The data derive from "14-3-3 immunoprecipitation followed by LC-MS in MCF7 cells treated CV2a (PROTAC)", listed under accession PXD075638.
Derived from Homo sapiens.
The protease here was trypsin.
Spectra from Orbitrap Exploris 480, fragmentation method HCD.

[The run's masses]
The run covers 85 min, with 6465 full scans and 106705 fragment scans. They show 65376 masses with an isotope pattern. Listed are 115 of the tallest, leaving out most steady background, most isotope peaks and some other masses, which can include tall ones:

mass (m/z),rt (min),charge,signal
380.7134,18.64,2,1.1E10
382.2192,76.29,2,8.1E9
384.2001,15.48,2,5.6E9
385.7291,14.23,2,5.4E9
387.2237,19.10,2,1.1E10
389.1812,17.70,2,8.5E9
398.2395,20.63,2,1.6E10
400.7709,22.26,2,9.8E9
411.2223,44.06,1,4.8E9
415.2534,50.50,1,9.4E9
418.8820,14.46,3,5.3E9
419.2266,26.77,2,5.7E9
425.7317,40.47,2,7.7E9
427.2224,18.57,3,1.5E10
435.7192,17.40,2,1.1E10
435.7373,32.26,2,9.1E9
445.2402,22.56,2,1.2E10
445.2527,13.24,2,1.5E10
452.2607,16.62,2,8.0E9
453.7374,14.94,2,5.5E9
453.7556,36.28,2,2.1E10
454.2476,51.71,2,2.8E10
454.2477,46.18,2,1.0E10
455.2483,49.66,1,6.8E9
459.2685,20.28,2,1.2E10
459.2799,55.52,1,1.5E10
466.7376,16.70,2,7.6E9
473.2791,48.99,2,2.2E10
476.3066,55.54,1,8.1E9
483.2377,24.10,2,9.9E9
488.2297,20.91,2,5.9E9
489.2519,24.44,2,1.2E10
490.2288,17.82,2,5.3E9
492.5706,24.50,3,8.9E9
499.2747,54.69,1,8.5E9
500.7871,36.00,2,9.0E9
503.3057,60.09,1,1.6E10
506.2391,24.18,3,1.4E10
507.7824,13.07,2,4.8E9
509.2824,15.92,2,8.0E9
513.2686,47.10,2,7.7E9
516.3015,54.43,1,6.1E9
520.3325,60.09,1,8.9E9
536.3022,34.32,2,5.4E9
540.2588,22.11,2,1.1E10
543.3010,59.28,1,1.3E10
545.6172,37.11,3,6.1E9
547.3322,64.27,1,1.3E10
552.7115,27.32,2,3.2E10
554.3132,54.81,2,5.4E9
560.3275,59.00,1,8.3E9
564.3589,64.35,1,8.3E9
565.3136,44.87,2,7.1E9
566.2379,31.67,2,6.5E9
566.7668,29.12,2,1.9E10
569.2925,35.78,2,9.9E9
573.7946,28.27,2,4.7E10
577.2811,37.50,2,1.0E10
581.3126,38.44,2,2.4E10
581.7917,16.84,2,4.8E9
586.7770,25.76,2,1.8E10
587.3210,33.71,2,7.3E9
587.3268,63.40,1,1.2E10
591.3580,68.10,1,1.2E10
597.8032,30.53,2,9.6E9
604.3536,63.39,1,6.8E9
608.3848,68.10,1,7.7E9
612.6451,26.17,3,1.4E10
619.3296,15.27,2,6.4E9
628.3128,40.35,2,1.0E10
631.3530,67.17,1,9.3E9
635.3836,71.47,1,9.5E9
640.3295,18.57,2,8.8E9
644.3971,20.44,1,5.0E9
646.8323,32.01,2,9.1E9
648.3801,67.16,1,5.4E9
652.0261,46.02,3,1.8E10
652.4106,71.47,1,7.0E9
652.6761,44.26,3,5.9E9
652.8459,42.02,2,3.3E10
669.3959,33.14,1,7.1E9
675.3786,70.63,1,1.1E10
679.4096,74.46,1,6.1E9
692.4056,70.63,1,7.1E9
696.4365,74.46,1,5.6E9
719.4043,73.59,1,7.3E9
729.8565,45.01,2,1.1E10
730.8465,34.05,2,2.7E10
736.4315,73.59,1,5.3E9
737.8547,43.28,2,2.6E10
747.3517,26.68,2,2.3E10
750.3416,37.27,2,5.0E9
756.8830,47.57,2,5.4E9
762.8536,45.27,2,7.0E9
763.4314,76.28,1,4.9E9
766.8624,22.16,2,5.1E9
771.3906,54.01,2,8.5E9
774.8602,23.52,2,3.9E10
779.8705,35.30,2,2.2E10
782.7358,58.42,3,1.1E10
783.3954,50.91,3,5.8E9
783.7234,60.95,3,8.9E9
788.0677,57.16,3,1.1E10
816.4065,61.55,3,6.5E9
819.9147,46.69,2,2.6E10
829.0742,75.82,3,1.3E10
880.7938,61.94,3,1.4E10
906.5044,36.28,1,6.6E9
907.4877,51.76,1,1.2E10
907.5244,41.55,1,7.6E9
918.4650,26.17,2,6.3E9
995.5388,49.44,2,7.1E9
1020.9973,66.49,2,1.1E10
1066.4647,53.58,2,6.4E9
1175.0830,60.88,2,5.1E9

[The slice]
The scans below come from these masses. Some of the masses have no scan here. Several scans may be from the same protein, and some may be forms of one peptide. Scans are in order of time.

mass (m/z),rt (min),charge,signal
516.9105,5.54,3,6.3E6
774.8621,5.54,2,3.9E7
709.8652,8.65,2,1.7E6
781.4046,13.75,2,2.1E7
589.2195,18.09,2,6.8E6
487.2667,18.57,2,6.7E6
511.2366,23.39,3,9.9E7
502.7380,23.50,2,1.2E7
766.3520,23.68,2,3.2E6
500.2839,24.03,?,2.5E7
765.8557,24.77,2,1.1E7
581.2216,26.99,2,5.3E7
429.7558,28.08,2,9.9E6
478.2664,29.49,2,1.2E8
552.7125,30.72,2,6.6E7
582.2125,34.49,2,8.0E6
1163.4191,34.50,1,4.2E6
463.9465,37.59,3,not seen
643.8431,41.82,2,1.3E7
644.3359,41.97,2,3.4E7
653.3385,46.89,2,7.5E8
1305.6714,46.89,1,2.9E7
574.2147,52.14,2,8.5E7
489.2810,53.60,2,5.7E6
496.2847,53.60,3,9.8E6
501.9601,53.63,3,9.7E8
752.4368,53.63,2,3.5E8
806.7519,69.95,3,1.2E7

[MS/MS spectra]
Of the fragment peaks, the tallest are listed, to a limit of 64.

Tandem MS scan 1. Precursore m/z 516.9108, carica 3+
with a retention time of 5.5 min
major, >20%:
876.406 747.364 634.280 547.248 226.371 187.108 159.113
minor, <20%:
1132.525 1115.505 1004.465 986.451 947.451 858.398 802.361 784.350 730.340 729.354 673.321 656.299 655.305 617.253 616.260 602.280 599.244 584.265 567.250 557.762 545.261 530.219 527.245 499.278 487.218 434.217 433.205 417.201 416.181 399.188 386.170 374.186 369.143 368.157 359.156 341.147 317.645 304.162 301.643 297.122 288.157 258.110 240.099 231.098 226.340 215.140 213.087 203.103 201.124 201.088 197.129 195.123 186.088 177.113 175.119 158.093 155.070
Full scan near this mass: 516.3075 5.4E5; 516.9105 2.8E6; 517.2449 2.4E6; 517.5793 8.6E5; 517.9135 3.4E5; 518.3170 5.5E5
Annotation:
634.28  y5
159.11  a2
747.36  y6
547.25  y4
876.41  y7
187.11  b2
304.16  y2
175.12  y1
1004.47  y9
433.21  y3
231.10  int(TE)
602.28  b6
203.10  int(TE-CO)
784.35  b8-H2O
359.16  int(TEQ)
802.36  b8
655.31  b7-H2O
617.25  y5-NH3
584.27  b6-H2O
858.40  y7-H2O
258.11  int(EQ)
557.76  y10-H2O²⁺
530.22  y4-NH3
673.32  b7
947.45  y8
1132.53  y10
386.17  int(EQGA)
1115.51  y10-NH3
399.19  b4-H2O
341.15  int(TEQ-H2O)
729.35  y6-H2O
288.16  b3
416.18  y3-NH3
730.34  y6-NH3
240.10  int(EQ-H2O)
186.09  int(QG)
213.09  int(TE-H2O)
986.45  y9-H2O
417.20  b4
201.09  int(AE)
158.09  y1-NH3
201.12  int(VT)
527.25  b5-H2O
317.65  y5²⁺
374.19  y6²⁺
545.26  b5
Match: SVTEQGAELSNEER (99%)

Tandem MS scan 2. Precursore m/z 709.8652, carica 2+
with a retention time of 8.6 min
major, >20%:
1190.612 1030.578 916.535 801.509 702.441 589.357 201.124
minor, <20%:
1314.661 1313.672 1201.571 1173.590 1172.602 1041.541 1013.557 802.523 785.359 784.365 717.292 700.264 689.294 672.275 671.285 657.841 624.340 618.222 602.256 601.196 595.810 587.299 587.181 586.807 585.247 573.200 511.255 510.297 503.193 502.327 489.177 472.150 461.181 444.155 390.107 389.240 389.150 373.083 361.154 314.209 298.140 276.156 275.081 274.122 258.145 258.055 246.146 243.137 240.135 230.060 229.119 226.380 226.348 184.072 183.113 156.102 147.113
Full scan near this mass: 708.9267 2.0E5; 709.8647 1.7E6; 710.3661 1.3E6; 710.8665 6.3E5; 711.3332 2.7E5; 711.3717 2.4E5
Annotation:
201.12  a2
1190.61  y10
702.44  y6
1030.58  y9
589.36  y5
916.54  y8
801.51  y7
390.11  int(C(cam)ND)
389.24  y3
229.12  b2
595.81  y10²⁺
276.16  y2
275.08  int(C(cam)N)
389.15  b3
147.11  y1
258.15  y2-H2O
1173.59  y10-NH3
502.33  y4
489.18  int(C(cam)NDV)
587.30  y10-NH3²⁺
618.22  b5
586.81  y10-H2O²⁺
1013.56  y9-NH3
601.20  b5-NH3
717.29  b6
314.21  int(LSL)
689.29  a6
503.19  b4
361.15  a3
700.26  b6-NH3
1172.60  y10-H2O
274.12  int(IC(cam))
Match: DIC(cam)NDVLSLLEK (99%)

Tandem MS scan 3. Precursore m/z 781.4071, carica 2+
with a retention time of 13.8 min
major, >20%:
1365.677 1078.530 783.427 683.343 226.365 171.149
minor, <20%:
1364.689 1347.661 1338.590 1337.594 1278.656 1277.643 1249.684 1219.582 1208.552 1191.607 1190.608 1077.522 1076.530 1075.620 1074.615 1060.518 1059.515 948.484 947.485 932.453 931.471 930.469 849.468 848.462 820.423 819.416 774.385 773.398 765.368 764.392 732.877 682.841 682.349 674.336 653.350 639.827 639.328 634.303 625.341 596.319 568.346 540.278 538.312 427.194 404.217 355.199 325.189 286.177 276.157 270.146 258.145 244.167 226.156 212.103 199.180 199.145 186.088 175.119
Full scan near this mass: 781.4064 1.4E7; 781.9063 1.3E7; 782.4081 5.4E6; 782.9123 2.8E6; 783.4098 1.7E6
Annotation:
171.15  a2
199.15  b2
355.20  b4-H2O
404.22  y4
634.30  y6
1076.53  y9
276.16  y2
286.18  b3
682.35  y12²⁺
947.49  y8
258.15  y2-H2O
Match: VVSSIEQK(cam)TEGAEK (70%)

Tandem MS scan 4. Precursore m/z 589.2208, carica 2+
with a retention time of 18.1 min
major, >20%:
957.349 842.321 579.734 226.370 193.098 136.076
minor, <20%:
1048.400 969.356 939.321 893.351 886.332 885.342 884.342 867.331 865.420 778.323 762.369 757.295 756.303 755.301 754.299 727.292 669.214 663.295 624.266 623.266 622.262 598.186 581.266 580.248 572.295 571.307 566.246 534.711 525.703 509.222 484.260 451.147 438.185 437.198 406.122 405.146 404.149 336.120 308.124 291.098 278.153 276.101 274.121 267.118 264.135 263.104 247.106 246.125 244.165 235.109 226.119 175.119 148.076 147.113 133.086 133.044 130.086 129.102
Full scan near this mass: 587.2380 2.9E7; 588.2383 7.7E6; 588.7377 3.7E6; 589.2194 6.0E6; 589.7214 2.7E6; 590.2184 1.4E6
Annotation:
193.10  a1
136.08  imm Y
957.35  y8
842.32  y7
893.35  y8-CH4SO
129.10  y1-H2O
778.32  y7-CH4SO
438.19  y3
147.11  y1
509.22  y4
451.15  b3
336.12  b2
308.12  a2
727.29  y6
278.15  y2
663.30  y6-CH4SO
130.09  y1-NH3
405.15  int(DM(ox)AA)
598.19  b4
133.04  imm C(cam)
669.21  b5
Match: (cam)-YDDM(ox)AAC(cam)MK (85%)

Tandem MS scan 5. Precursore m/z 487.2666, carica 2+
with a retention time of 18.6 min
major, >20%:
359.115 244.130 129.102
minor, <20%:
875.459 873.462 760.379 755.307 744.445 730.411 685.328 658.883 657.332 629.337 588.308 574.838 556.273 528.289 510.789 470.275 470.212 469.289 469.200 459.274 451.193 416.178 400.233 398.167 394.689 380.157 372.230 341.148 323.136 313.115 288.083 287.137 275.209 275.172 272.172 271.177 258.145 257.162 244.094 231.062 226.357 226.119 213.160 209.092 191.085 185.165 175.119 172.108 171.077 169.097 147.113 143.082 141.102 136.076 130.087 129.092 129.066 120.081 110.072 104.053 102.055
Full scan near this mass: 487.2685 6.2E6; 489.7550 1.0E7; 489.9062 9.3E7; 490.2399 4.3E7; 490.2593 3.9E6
Annotation:
129.10  y1-H2O
244.13  b2
226.12  b2-H2O
469.20  b4-H2O
341.15  b3-NH3
147.11  y1
730.41  y6
130.09  y1-NH3
258.15  y2-NH3
102.06  imm E
275.17  y2
257.16  y2-H2O
Match: DKNELVQK (85%)

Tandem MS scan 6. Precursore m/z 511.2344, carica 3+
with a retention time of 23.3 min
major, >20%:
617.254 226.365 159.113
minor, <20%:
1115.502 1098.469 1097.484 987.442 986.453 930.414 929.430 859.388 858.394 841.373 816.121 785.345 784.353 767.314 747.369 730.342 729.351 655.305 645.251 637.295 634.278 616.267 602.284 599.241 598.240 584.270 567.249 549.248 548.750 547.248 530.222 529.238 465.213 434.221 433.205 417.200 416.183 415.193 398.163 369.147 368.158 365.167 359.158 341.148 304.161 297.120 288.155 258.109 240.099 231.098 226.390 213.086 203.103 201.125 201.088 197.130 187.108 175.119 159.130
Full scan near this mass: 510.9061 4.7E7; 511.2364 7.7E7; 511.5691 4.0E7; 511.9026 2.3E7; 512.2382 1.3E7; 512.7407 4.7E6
Annotation: no ion series assigned
Match: no confident match

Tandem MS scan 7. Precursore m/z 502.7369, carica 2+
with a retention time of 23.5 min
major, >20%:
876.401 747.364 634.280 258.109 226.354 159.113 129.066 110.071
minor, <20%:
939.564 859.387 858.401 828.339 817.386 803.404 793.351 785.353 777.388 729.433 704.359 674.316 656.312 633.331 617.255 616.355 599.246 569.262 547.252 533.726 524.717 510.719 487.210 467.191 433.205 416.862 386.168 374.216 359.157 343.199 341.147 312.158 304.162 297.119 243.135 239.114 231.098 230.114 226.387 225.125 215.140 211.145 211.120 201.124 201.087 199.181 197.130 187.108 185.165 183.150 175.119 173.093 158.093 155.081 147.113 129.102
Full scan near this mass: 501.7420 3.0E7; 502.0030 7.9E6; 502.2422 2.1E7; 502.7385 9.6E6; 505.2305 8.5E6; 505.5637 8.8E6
Against scan 1, this peptide measures about 544.25 Da lighter. The peaks in common include scan 1's y1, y2, y3, y4, y5, y6 and y7. Moved by the same mass: that scan's b7 to 129.07 (b2 here), b8 to 258.11 (b3 here).
Annotation:
634.28  y5
129.07  b2
747.36  y6
258.11  b3
876.40  y7
547.25  y4
175.12  y1
304.16  y2
201.09  int(AE)
215.14  int(EL-CO)
173.09  int(AE-CO)
858.40  y7-H2O
433.21  y3
617.26  y5-NH3
243.14  int(EL)
201.12  int(LS)
225.13  int(EL-H2O)
230.11  a3
158.09  y1-NH3
859.39  y7-NH3
Match: GAELSNEER (99%)

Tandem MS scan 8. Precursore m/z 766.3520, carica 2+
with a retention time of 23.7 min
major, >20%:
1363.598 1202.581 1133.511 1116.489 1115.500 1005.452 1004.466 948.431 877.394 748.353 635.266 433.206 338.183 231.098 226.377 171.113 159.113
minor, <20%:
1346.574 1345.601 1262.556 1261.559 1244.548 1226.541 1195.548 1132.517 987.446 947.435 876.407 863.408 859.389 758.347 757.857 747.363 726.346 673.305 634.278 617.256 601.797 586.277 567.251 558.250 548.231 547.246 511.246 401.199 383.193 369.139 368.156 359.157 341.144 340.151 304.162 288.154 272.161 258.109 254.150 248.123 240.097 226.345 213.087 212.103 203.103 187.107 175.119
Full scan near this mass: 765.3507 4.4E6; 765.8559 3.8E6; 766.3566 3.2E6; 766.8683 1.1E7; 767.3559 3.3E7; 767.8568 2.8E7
Compared with scan 1, the neutral mass is about 17.02 Da lighter. Shared peaks include scan 1's y2, y3, y4, y5, y6, y7, y8 and y9. Moved by the same mass: scan 1's y10 to 1115.50.
Annotation:
1115.50  y10
159.11  a2
1004.47  y9
433.21  y3
634.28  y5
747.36  y6
304.16  y2
175.12  y1
876.41  y7
987.45  y9-NH3
187.11  b2
1345.60  y12
558.25  y10²⁺
859.39  y7-NH3
1244.55  y11
673.31  y12²⁺
1226.54  y11-H2O
258.11  int(GAE)
369.14  int(EQ(-nh3)GA)
947.44  y8
240.10  int(Q(-nh3)GA)
567.25  b6-H2O
547.25  y4
288.15  b3
617.26  y5-NH3
Match: SVTEQ(-nh3)GAELSNEER (75%)

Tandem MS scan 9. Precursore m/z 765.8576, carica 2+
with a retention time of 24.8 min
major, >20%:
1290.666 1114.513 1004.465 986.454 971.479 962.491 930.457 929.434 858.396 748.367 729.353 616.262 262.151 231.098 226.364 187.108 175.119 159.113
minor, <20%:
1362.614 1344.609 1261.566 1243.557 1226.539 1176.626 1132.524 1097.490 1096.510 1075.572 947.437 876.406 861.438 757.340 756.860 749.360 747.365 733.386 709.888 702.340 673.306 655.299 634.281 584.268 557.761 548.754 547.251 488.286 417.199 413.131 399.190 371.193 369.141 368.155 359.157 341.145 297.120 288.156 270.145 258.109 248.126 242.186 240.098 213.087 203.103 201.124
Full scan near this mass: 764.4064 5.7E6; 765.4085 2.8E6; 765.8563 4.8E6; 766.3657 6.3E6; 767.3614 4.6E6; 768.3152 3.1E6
Annotation: no ion series assigned
Match: no peptide assigned

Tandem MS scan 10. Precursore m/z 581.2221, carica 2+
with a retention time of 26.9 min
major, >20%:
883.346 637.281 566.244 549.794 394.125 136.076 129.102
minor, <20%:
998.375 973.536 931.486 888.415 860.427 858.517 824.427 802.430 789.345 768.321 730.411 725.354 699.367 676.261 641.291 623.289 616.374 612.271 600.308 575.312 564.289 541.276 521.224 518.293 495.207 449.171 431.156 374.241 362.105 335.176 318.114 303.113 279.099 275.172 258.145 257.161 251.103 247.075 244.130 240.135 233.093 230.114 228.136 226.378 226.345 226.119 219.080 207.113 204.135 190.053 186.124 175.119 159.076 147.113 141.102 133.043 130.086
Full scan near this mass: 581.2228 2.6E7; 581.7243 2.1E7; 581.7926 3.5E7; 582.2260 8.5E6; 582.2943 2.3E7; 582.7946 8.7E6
Annotation:
136.08  imm Y
394.13  b3
637.28  y5
566.24  y4
883.35  y7
129.10  y1-H2O
251.10  a2
495.21  y3
279.10  b2
998.38  y8
335.18  y2
147.11  y1
768.32  y6
130.09  y1-NH3
303.11  int(AAC(cam))
247.08  int(DM)
318.11  int(DMA)
219.08  int(DM-CO)
362.11  int(DDM)
133.04  imm C(cam)
Match: YDDMAAC(cam)M(cam)K (70%); or YDDMAAC(cam)MK(cam) (5%)
Positional isomers that this scan does not fully resolve.

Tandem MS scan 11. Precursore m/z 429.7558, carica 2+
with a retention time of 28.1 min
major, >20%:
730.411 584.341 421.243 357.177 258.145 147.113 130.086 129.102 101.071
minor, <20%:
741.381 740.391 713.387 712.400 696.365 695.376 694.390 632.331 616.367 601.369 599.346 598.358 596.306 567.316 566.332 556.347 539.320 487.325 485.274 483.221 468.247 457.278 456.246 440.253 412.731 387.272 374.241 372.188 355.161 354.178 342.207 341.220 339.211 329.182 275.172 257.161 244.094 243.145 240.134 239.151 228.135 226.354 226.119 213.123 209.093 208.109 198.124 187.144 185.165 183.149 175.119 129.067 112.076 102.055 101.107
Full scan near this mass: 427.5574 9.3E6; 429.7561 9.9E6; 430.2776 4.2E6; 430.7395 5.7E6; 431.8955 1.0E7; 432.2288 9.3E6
Against scan 5, the neutral mass is about 115.02 Da lighter. Shared peaks include scan 5's y1, y2 and y6.
Annotation:
129.10  y1-H2O
730.41  y6
147.11  y1
421.24  precursor-NH3²⁺
258.15  y2-NH3
130.09  y1-NH3
584.34  b5
101.07  imm Q
357.18  int(NEL)
275.17  y2
616.37  y5
257.16  y2-H2O
713.39  y6-NH3
374.24  y3
468.25  b4-NH3
244.09  int(NE)
485.27  b4
567.32  b5-NH3
487.33  y4
101.11  a1
456.25  int(NELV)
226.12  b2-NH3
556.35  a5
355.16  b3-NH3
712.40  b6
695.38  b6-NH3
243.15  b2
228.14  int(VQ)
372.19  b3
354.18  b3-H2O
457.28  a4
598.36  y5-H2O
694.39  b6-H2O
566.33  b5-H2O
599.35  y5-NH3
102.06  imm E
341.22  int(LVQ)
Match: KNELVQK (99%)

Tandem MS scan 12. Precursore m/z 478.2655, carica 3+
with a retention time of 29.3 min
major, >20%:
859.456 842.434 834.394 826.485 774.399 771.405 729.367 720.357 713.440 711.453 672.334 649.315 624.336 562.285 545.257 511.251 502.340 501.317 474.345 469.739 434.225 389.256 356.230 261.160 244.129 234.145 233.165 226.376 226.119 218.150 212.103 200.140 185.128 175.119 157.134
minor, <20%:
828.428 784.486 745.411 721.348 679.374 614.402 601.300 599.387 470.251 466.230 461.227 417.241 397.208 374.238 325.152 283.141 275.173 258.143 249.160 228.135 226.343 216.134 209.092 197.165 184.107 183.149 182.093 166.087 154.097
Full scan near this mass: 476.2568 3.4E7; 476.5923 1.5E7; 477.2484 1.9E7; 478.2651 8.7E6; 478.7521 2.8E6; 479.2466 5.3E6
Annotation:
502.34  b4
234.15  y2
434.23  y4
649.32  y6
720.36  y7
713.44  b6
545.26  y5-NH3
389.26  b3
562.29  y5
834.39  y8
474.35  a4
466.23  y9²⁺
283.14  int(PNA)
216.13  y2-H2O
599.39  b5
Match: KFLIPNASQAESK (99%)

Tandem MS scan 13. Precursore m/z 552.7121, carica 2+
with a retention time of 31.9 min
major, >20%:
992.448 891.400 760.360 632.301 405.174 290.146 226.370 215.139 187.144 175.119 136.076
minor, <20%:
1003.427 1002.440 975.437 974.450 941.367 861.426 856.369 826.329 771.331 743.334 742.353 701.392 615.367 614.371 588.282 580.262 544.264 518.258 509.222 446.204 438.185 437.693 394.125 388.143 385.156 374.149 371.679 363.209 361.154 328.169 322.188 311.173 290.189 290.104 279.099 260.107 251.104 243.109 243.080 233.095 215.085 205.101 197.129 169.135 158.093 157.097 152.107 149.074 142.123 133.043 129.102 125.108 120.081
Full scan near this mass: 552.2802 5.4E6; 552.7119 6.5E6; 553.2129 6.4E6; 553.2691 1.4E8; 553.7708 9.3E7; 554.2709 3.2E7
Annotation:
136.08  imm Y
133.04  imm C(cam)
941.37  y8
826.33  y7
580.26  y5
509.22  y4
279.10  b2
394.13  b3
251.10  a2
129.10  y1-H2O
438.19  y3
Match: YDDMAAC(cam)MK (90%)

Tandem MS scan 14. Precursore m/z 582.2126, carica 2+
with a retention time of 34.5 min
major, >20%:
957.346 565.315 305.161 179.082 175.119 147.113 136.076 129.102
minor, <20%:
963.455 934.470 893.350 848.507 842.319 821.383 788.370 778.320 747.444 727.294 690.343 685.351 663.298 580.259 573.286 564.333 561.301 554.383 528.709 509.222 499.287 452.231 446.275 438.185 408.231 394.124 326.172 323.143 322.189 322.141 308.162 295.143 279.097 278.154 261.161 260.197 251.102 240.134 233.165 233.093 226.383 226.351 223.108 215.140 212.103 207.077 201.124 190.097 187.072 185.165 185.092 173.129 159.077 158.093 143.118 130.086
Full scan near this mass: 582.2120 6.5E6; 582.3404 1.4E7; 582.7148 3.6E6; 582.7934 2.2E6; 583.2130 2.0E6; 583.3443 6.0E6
Compared with scan 4, the neutral mass is about 14.02 Da lighter. The peaks in common include that scan's y1, y2, y3, y4, y6, y7 and y8.
Annotation:
136.08  imm Y
179.08  a1
957.35  y8
147.11  y1
129.10  y1-H2O
580.26  y5
893.35  y8-CH4SO
438.19  y3
509.22  y4
842.32  y7
130.09  y1-NH3
778.32  y7-CH4SO
207.08  b1
278.15  y2
727.29  y6
663.30  y6-CH4SO
Match: (carb)-YDDM(ox)AAC(cam)MK (85%)

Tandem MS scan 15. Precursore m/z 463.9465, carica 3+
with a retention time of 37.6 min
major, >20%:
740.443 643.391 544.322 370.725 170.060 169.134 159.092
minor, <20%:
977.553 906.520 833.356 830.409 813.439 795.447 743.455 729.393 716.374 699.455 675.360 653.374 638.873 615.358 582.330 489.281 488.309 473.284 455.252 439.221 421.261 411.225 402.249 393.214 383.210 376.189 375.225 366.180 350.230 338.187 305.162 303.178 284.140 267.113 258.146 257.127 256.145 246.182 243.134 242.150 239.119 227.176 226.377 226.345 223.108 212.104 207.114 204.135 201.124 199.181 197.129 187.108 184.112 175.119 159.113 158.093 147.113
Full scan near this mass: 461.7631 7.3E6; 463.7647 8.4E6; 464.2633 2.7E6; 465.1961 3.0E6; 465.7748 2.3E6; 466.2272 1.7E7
Annotation:
199.18  a2
175.12  y1
582.33  y11²⁺
615.36  y6
303.18  y3
489.28  y9²⁺
977.55  y9
743.46  y7
258.15  int(SVA)
906.52  y8
402.25  y4
227.18  b2
638.87  y12²⁺
158.09  y1-NH3
Match: LLSVAYKNVVGAR (98%)

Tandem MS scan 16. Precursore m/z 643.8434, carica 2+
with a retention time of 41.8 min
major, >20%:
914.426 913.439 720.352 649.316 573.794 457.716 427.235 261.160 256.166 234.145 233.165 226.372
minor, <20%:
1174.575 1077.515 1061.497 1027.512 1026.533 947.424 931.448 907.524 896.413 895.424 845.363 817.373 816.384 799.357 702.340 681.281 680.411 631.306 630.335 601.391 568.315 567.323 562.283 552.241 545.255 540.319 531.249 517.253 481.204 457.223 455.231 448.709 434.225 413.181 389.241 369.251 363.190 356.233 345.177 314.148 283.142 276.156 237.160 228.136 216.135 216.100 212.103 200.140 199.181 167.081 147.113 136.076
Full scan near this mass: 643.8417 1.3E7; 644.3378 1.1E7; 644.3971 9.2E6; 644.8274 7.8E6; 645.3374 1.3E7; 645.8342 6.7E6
Annotation: no ion series assigned
Match: no peptide assigned

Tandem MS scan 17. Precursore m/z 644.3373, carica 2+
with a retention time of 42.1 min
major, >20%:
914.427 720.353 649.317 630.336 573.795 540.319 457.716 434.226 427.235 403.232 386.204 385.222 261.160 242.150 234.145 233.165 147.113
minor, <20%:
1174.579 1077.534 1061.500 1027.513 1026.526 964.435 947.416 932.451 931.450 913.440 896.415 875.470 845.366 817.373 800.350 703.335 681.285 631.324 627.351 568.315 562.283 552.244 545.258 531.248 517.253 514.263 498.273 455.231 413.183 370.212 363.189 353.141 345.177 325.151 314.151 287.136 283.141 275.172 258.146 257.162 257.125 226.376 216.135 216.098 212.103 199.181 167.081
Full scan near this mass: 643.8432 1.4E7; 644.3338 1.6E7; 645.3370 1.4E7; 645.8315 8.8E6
Relative to scan 12, the neutral mass is about 145.11 Da lighter. Shared peaks include that scan's y2, y4, y5, y6 and y7. Shifted by that mass: that scan's b6 to 568.32 (b5 here).
Annotation:
233.17  a2
914.43  y9
261.16  b2
649.32  y6
234.15  y2
457.72  y9²⁺
720.35  y7
147.11  y1
434.23  y4
540.32  a5
568.32  b5
1027.51  y10
345.18  y3-H2O
817.37  y8
514.26  y10²⁺
562.28  y5
363.19  y3
896.42  y9-H2O
216.14  y2-H2O
800.35  y8-NH3
545.26  y5-NH3
287.14  int(ASQ)
216.10  int(SQ)
552.24  int(PN(-nh3)ASQA)
703.34  y7-NH3
Match: FLIPN(-nh3)ASQAESK (75%)

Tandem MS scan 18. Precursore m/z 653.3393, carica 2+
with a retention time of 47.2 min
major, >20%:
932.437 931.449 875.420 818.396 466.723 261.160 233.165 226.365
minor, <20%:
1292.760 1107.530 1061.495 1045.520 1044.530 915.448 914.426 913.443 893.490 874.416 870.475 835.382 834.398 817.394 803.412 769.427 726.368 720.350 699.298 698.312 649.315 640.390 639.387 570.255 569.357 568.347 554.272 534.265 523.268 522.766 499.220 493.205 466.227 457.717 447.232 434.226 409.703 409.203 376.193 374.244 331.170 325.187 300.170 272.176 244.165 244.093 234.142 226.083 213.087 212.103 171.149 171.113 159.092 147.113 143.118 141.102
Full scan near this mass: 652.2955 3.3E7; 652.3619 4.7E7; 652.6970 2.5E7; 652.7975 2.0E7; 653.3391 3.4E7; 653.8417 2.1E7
Relative to scan 12, the neutral mass is about 127.11 Da lighter. Shared peaks include scan 12's y2, y4, y6 and y7.
Annotation:
932.44  y9
261.16  b2
233.17  a2
466.72  y9²⁺
720.35  y7
1045.52  y10
835.38  y8
649.32  y6
914.43  y9-H2O
434.23  y4
234.14  y2
523.27  y10²⁺
374.24  b3
147.11  y1
570.26  int(PN(deam)ASQA)
213.09  int(PN(deam))
457.72  y9-H2O²⁺
499.22  int(PN(deam)ASQ)
Match: FLIPN(deam)ASQAESK (95%)

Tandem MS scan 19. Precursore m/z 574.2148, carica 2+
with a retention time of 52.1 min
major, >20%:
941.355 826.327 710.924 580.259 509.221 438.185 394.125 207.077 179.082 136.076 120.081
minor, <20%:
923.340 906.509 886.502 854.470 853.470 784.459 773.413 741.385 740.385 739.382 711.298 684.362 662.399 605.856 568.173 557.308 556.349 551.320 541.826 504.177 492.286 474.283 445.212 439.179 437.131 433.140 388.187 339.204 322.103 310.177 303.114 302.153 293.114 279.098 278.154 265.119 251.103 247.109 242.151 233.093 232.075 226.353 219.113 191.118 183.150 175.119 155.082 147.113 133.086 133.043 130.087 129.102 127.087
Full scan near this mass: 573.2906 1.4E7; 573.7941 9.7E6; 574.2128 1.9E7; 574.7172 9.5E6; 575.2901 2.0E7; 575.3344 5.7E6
Against scan 14, the neutral mass is about 16.00 Da lighter. The peaks in common include scan 14's b1, y1, y2, y3, y4 and y5. Moved by the same mass: scan 14's y6 to 711.30, y7 to 826.33, y8 to 941.36.
Annotation:
136.08  imm Y
179.08  a1
941.36  y8
580.26  y5
826.33  y7
207.08  b1
509.22  y4
438.19  y3
711.30  y6
437.13  b3
147.11  y1
129.10  y1-H2O
278.15  y2
322.10  b2
130.09  y1-NH3
303.11  int(AAC(cam))
923.34  y8-H2O
232.08  int(AC(cam))
433.14  int(DDMA)
133.04  imm C(cam)
568.17  b4
Match: (carb)-YDDMAAC(cam)MK (80%)

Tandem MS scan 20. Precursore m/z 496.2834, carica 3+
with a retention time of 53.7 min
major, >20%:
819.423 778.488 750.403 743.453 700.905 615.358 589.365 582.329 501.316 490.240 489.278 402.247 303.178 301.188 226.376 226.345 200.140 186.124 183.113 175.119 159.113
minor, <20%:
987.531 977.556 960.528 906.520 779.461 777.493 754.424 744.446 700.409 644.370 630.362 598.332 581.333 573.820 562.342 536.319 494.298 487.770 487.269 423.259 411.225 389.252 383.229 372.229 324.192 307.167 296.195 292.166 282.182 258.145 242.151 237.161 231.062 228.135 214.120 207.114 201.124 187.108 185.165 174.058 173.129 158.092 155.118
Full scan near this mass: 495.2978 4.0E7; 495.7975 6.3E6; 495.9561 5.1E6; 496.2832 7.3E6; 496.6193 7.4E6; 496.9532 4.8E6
Annotation: no ion series assigned
Match: no reliable match

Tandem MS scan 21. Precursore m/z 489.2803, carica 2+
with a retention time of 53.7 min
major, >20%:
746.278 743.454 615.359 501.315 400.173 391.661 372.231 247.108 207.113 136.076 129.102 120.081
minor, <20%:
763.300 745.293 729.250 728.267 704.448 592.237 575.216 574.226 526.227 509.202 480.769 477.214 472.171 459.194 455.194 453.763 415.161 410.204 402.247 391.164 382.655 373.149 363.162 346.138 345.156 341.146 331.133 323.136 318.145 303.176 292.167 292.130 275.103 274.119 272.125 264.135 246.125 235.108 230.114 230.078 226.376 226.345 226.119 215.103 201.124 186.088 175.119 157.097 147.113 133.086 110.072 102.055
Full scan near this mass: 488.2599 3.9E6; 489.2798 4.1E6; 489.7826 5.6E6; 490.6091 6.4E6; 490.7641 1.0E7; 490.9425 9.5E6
Against scan 15, the neutral mass is about 412.27 Da lighter. Recurring here: scan 15's y1, y3, y4, y6 and y7.
Annotation:
615.36  y6
136.08  imm Y
743.45  y7
207.11  a2
372.23  y7²⁺
501.32  y5
402.25  y4
303.18  y3
175.12  y1
453.76  y8²⁺
480.77  precursor-NH3²⁺
235.11  b2
Match: AYKNVVGAR (99%)

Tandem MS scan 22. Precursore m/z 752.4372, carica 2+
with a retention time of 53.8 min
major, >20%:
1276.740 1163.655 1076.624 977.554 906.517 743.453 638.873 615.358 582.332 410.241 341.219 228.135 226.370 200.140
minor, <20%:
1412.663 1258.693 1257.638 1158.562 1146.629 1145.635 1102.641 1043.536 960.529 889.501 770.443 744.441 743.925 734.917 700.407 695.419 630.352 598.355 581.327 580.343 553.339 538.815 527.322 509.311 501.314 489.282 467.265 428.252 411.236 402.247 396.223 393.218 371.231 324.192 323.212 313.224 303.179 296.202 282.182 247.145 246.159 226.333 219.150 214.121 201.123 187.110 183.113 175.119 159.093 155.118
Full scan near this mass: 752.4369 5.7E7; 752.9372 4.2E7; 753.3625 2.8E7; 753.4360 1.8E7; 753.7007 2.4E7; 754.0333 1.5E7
Compared with scan 15, the neutral mass is about 114.04 Da heavier. Shared peaks include scan 15's y4, y6, y7, y8, y9, y9²⁺, y11²⁺ and y12²⁺. Moved by the same mass: that scan's b2 to 341.22 (b3 here).
Annotation:
1163.66  y11
977.55  y9
200.14  a2
228.14  b2
906.52  y8
1276.74  y12
341.22  b3
1076.62  y10
638.87  y12²⁺
743.45  y7
615.36  y6
410.24  b4-H2O
582.33  y11²⁺
428.25  b4
743.93  precursor-NH3²⁺
509.31  b5-H2O
303.18  y3
402.25  y4
695.42  y13²⁺
175.12  y1
183.11  int(LS-H2O)
598.36  b6
538.82  y10²⁺
489.28  y9²⁺
501.31  y5
324.19  b3-NH3
1146.63  y11-NH3
313.22  a3
581.33  b6-NH3
201.12  int(LS)
323.21  b3-H2O
214.12  int(NV)
960.53  y9-NH3
1145.64  y11-H2O
371.23  int(LSVA)
580.34  b6-H2O
527.32  b5
246.16  y2
187.11  int(SV)
Match: NLLSVAYKNVVGAR (99%)
Probably mixed in: FVVDGDTPLIENGK, 2+, precursor 752.39. Ions: b2 247.15, y7 770.44, y10 1043.54, y11 1158.56, y12 1257.64

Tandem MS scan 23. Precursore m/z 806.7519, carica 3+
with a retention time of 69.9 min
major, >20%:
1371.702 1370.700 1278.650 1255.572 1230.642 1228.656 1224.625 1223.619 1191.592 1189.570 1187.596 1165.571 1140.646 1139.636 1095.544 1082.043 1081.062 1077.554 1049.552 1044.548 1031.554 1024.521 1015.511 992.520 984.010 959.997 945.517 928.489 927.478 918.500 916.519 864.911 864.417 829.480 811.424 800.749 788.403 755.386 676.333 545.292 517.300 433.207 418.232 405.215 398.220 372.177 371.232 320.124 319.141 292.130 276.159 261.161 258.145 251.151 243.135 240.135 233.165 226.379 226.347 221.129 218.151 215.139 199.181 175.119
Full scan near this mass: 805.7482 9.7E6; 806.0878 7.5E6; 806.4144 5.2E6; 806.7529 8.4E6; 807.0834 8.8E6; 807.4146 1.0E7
Annotation:
1081.06  y18²⁺
240.14  b2-H2O
1024.52  y17²⁺
916.52  y8
960.00  y16²⁺
788.40  y13²⁺
371.23  b3
800.75  precursor-H2O³⁺
258.15  b2
1031.55  y9
276.16  y2
1015.51  b17²⁺
1191.59  y10
Match: EKIETELRDIC(cam)N(deam)DVLSLLEK (80%)

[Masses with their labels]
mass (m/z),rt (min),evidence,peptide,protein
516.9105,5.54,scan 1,SVTEQGAELSNEER,YWHAZ
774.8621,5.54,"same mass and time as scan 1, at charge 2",SVTEQGAELSNEER,YWHAZ
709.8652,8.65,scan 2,DIC(cam)NDVLSLLEK,YWHAZ
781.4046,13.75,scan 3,VVSSIEQK(cam)TEGAEK (uncertain),"YWHAZ, if the peptide is right"
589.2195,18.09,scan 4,(cam)-YDDM(ox)AAC(cam)MK,YWHAZ
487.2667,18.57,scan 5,DKNELVQK,YWHAZ
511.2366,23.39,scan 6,not assigned,-
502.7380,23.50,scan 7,GAELSNEER,YWHAZ (or a close relative)
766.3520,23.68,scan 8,SVTEQ(-nh3)GAELSNEER (uncertain),"YWHAZ, if the peptide is right"
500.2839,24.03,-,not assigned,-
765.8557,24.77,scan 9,not assigned,-
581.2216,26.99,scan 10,YDDMAAC(cam)M(cam)K (uncertain),"YWHAZ, if the peptide is right"
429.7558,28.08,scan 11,KNELVQK,YWHAZ (or a close relative)
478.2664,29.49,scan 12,KFLIPNASQAESK,YWHAZ
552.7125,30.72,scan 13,YDDMAAC(cam)MK,YWHAZ
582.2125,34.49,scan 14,(carb)-YDDM(ox)AAC(cam)MK,YWHAZ
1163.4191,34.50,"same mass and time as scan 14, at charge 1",(carb)-YDDM(ox)AAC(cam)MK,YWHAZ
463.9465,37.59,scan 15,LLSVAYKNVVGAR,YWHAZ (or a close relative)
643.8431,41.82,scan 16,not assigned,-
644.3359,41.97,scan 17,FLIPN(-nh3)ASQAESK (uncertain),"YWHAZ, if the peptide is right"
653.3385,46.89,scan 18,FLIPN(deam)ASQAESK,YWHAZ
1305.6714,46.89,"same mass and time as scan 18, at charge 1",FLIPN(deam)ASQAESK,YWHAZ
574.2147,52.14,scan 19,(carb)-YDDMAAC(cam)MK (uncertain),"YWHAZ, if the peptide is right"
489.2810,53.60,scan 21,AYKNVVGAR,YWHAZ (or a close relative)
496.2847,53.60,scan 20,not assigned,-
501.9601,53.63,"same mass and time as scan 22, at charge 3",NLLSVAYKNVVGAR,YWHAZ (or a close relative)
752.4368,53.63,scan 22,NLLSVAYKNVVGAR,YWHAZ (or a close relative)
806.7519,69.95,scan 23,EKIETELRDIC(cam)N(deam)DVLSLLEK (uncertain),"YWHAZ, if the peptide is right"

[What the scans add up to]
- Scans 1, 2, 4, 5, 7, 11, 12, 13, 14, 15, 18, 21 and 22: 11 peptides of 14-3-3 protein zeta/delta (YWHAZ, P63104). These scans cover residues 2-9, 19-55 and 92-115 of its 245 residues. 5 of the peptides could also come from a close relative. Scans 3, 8, 10, 17, 19 and 23 may belong here too.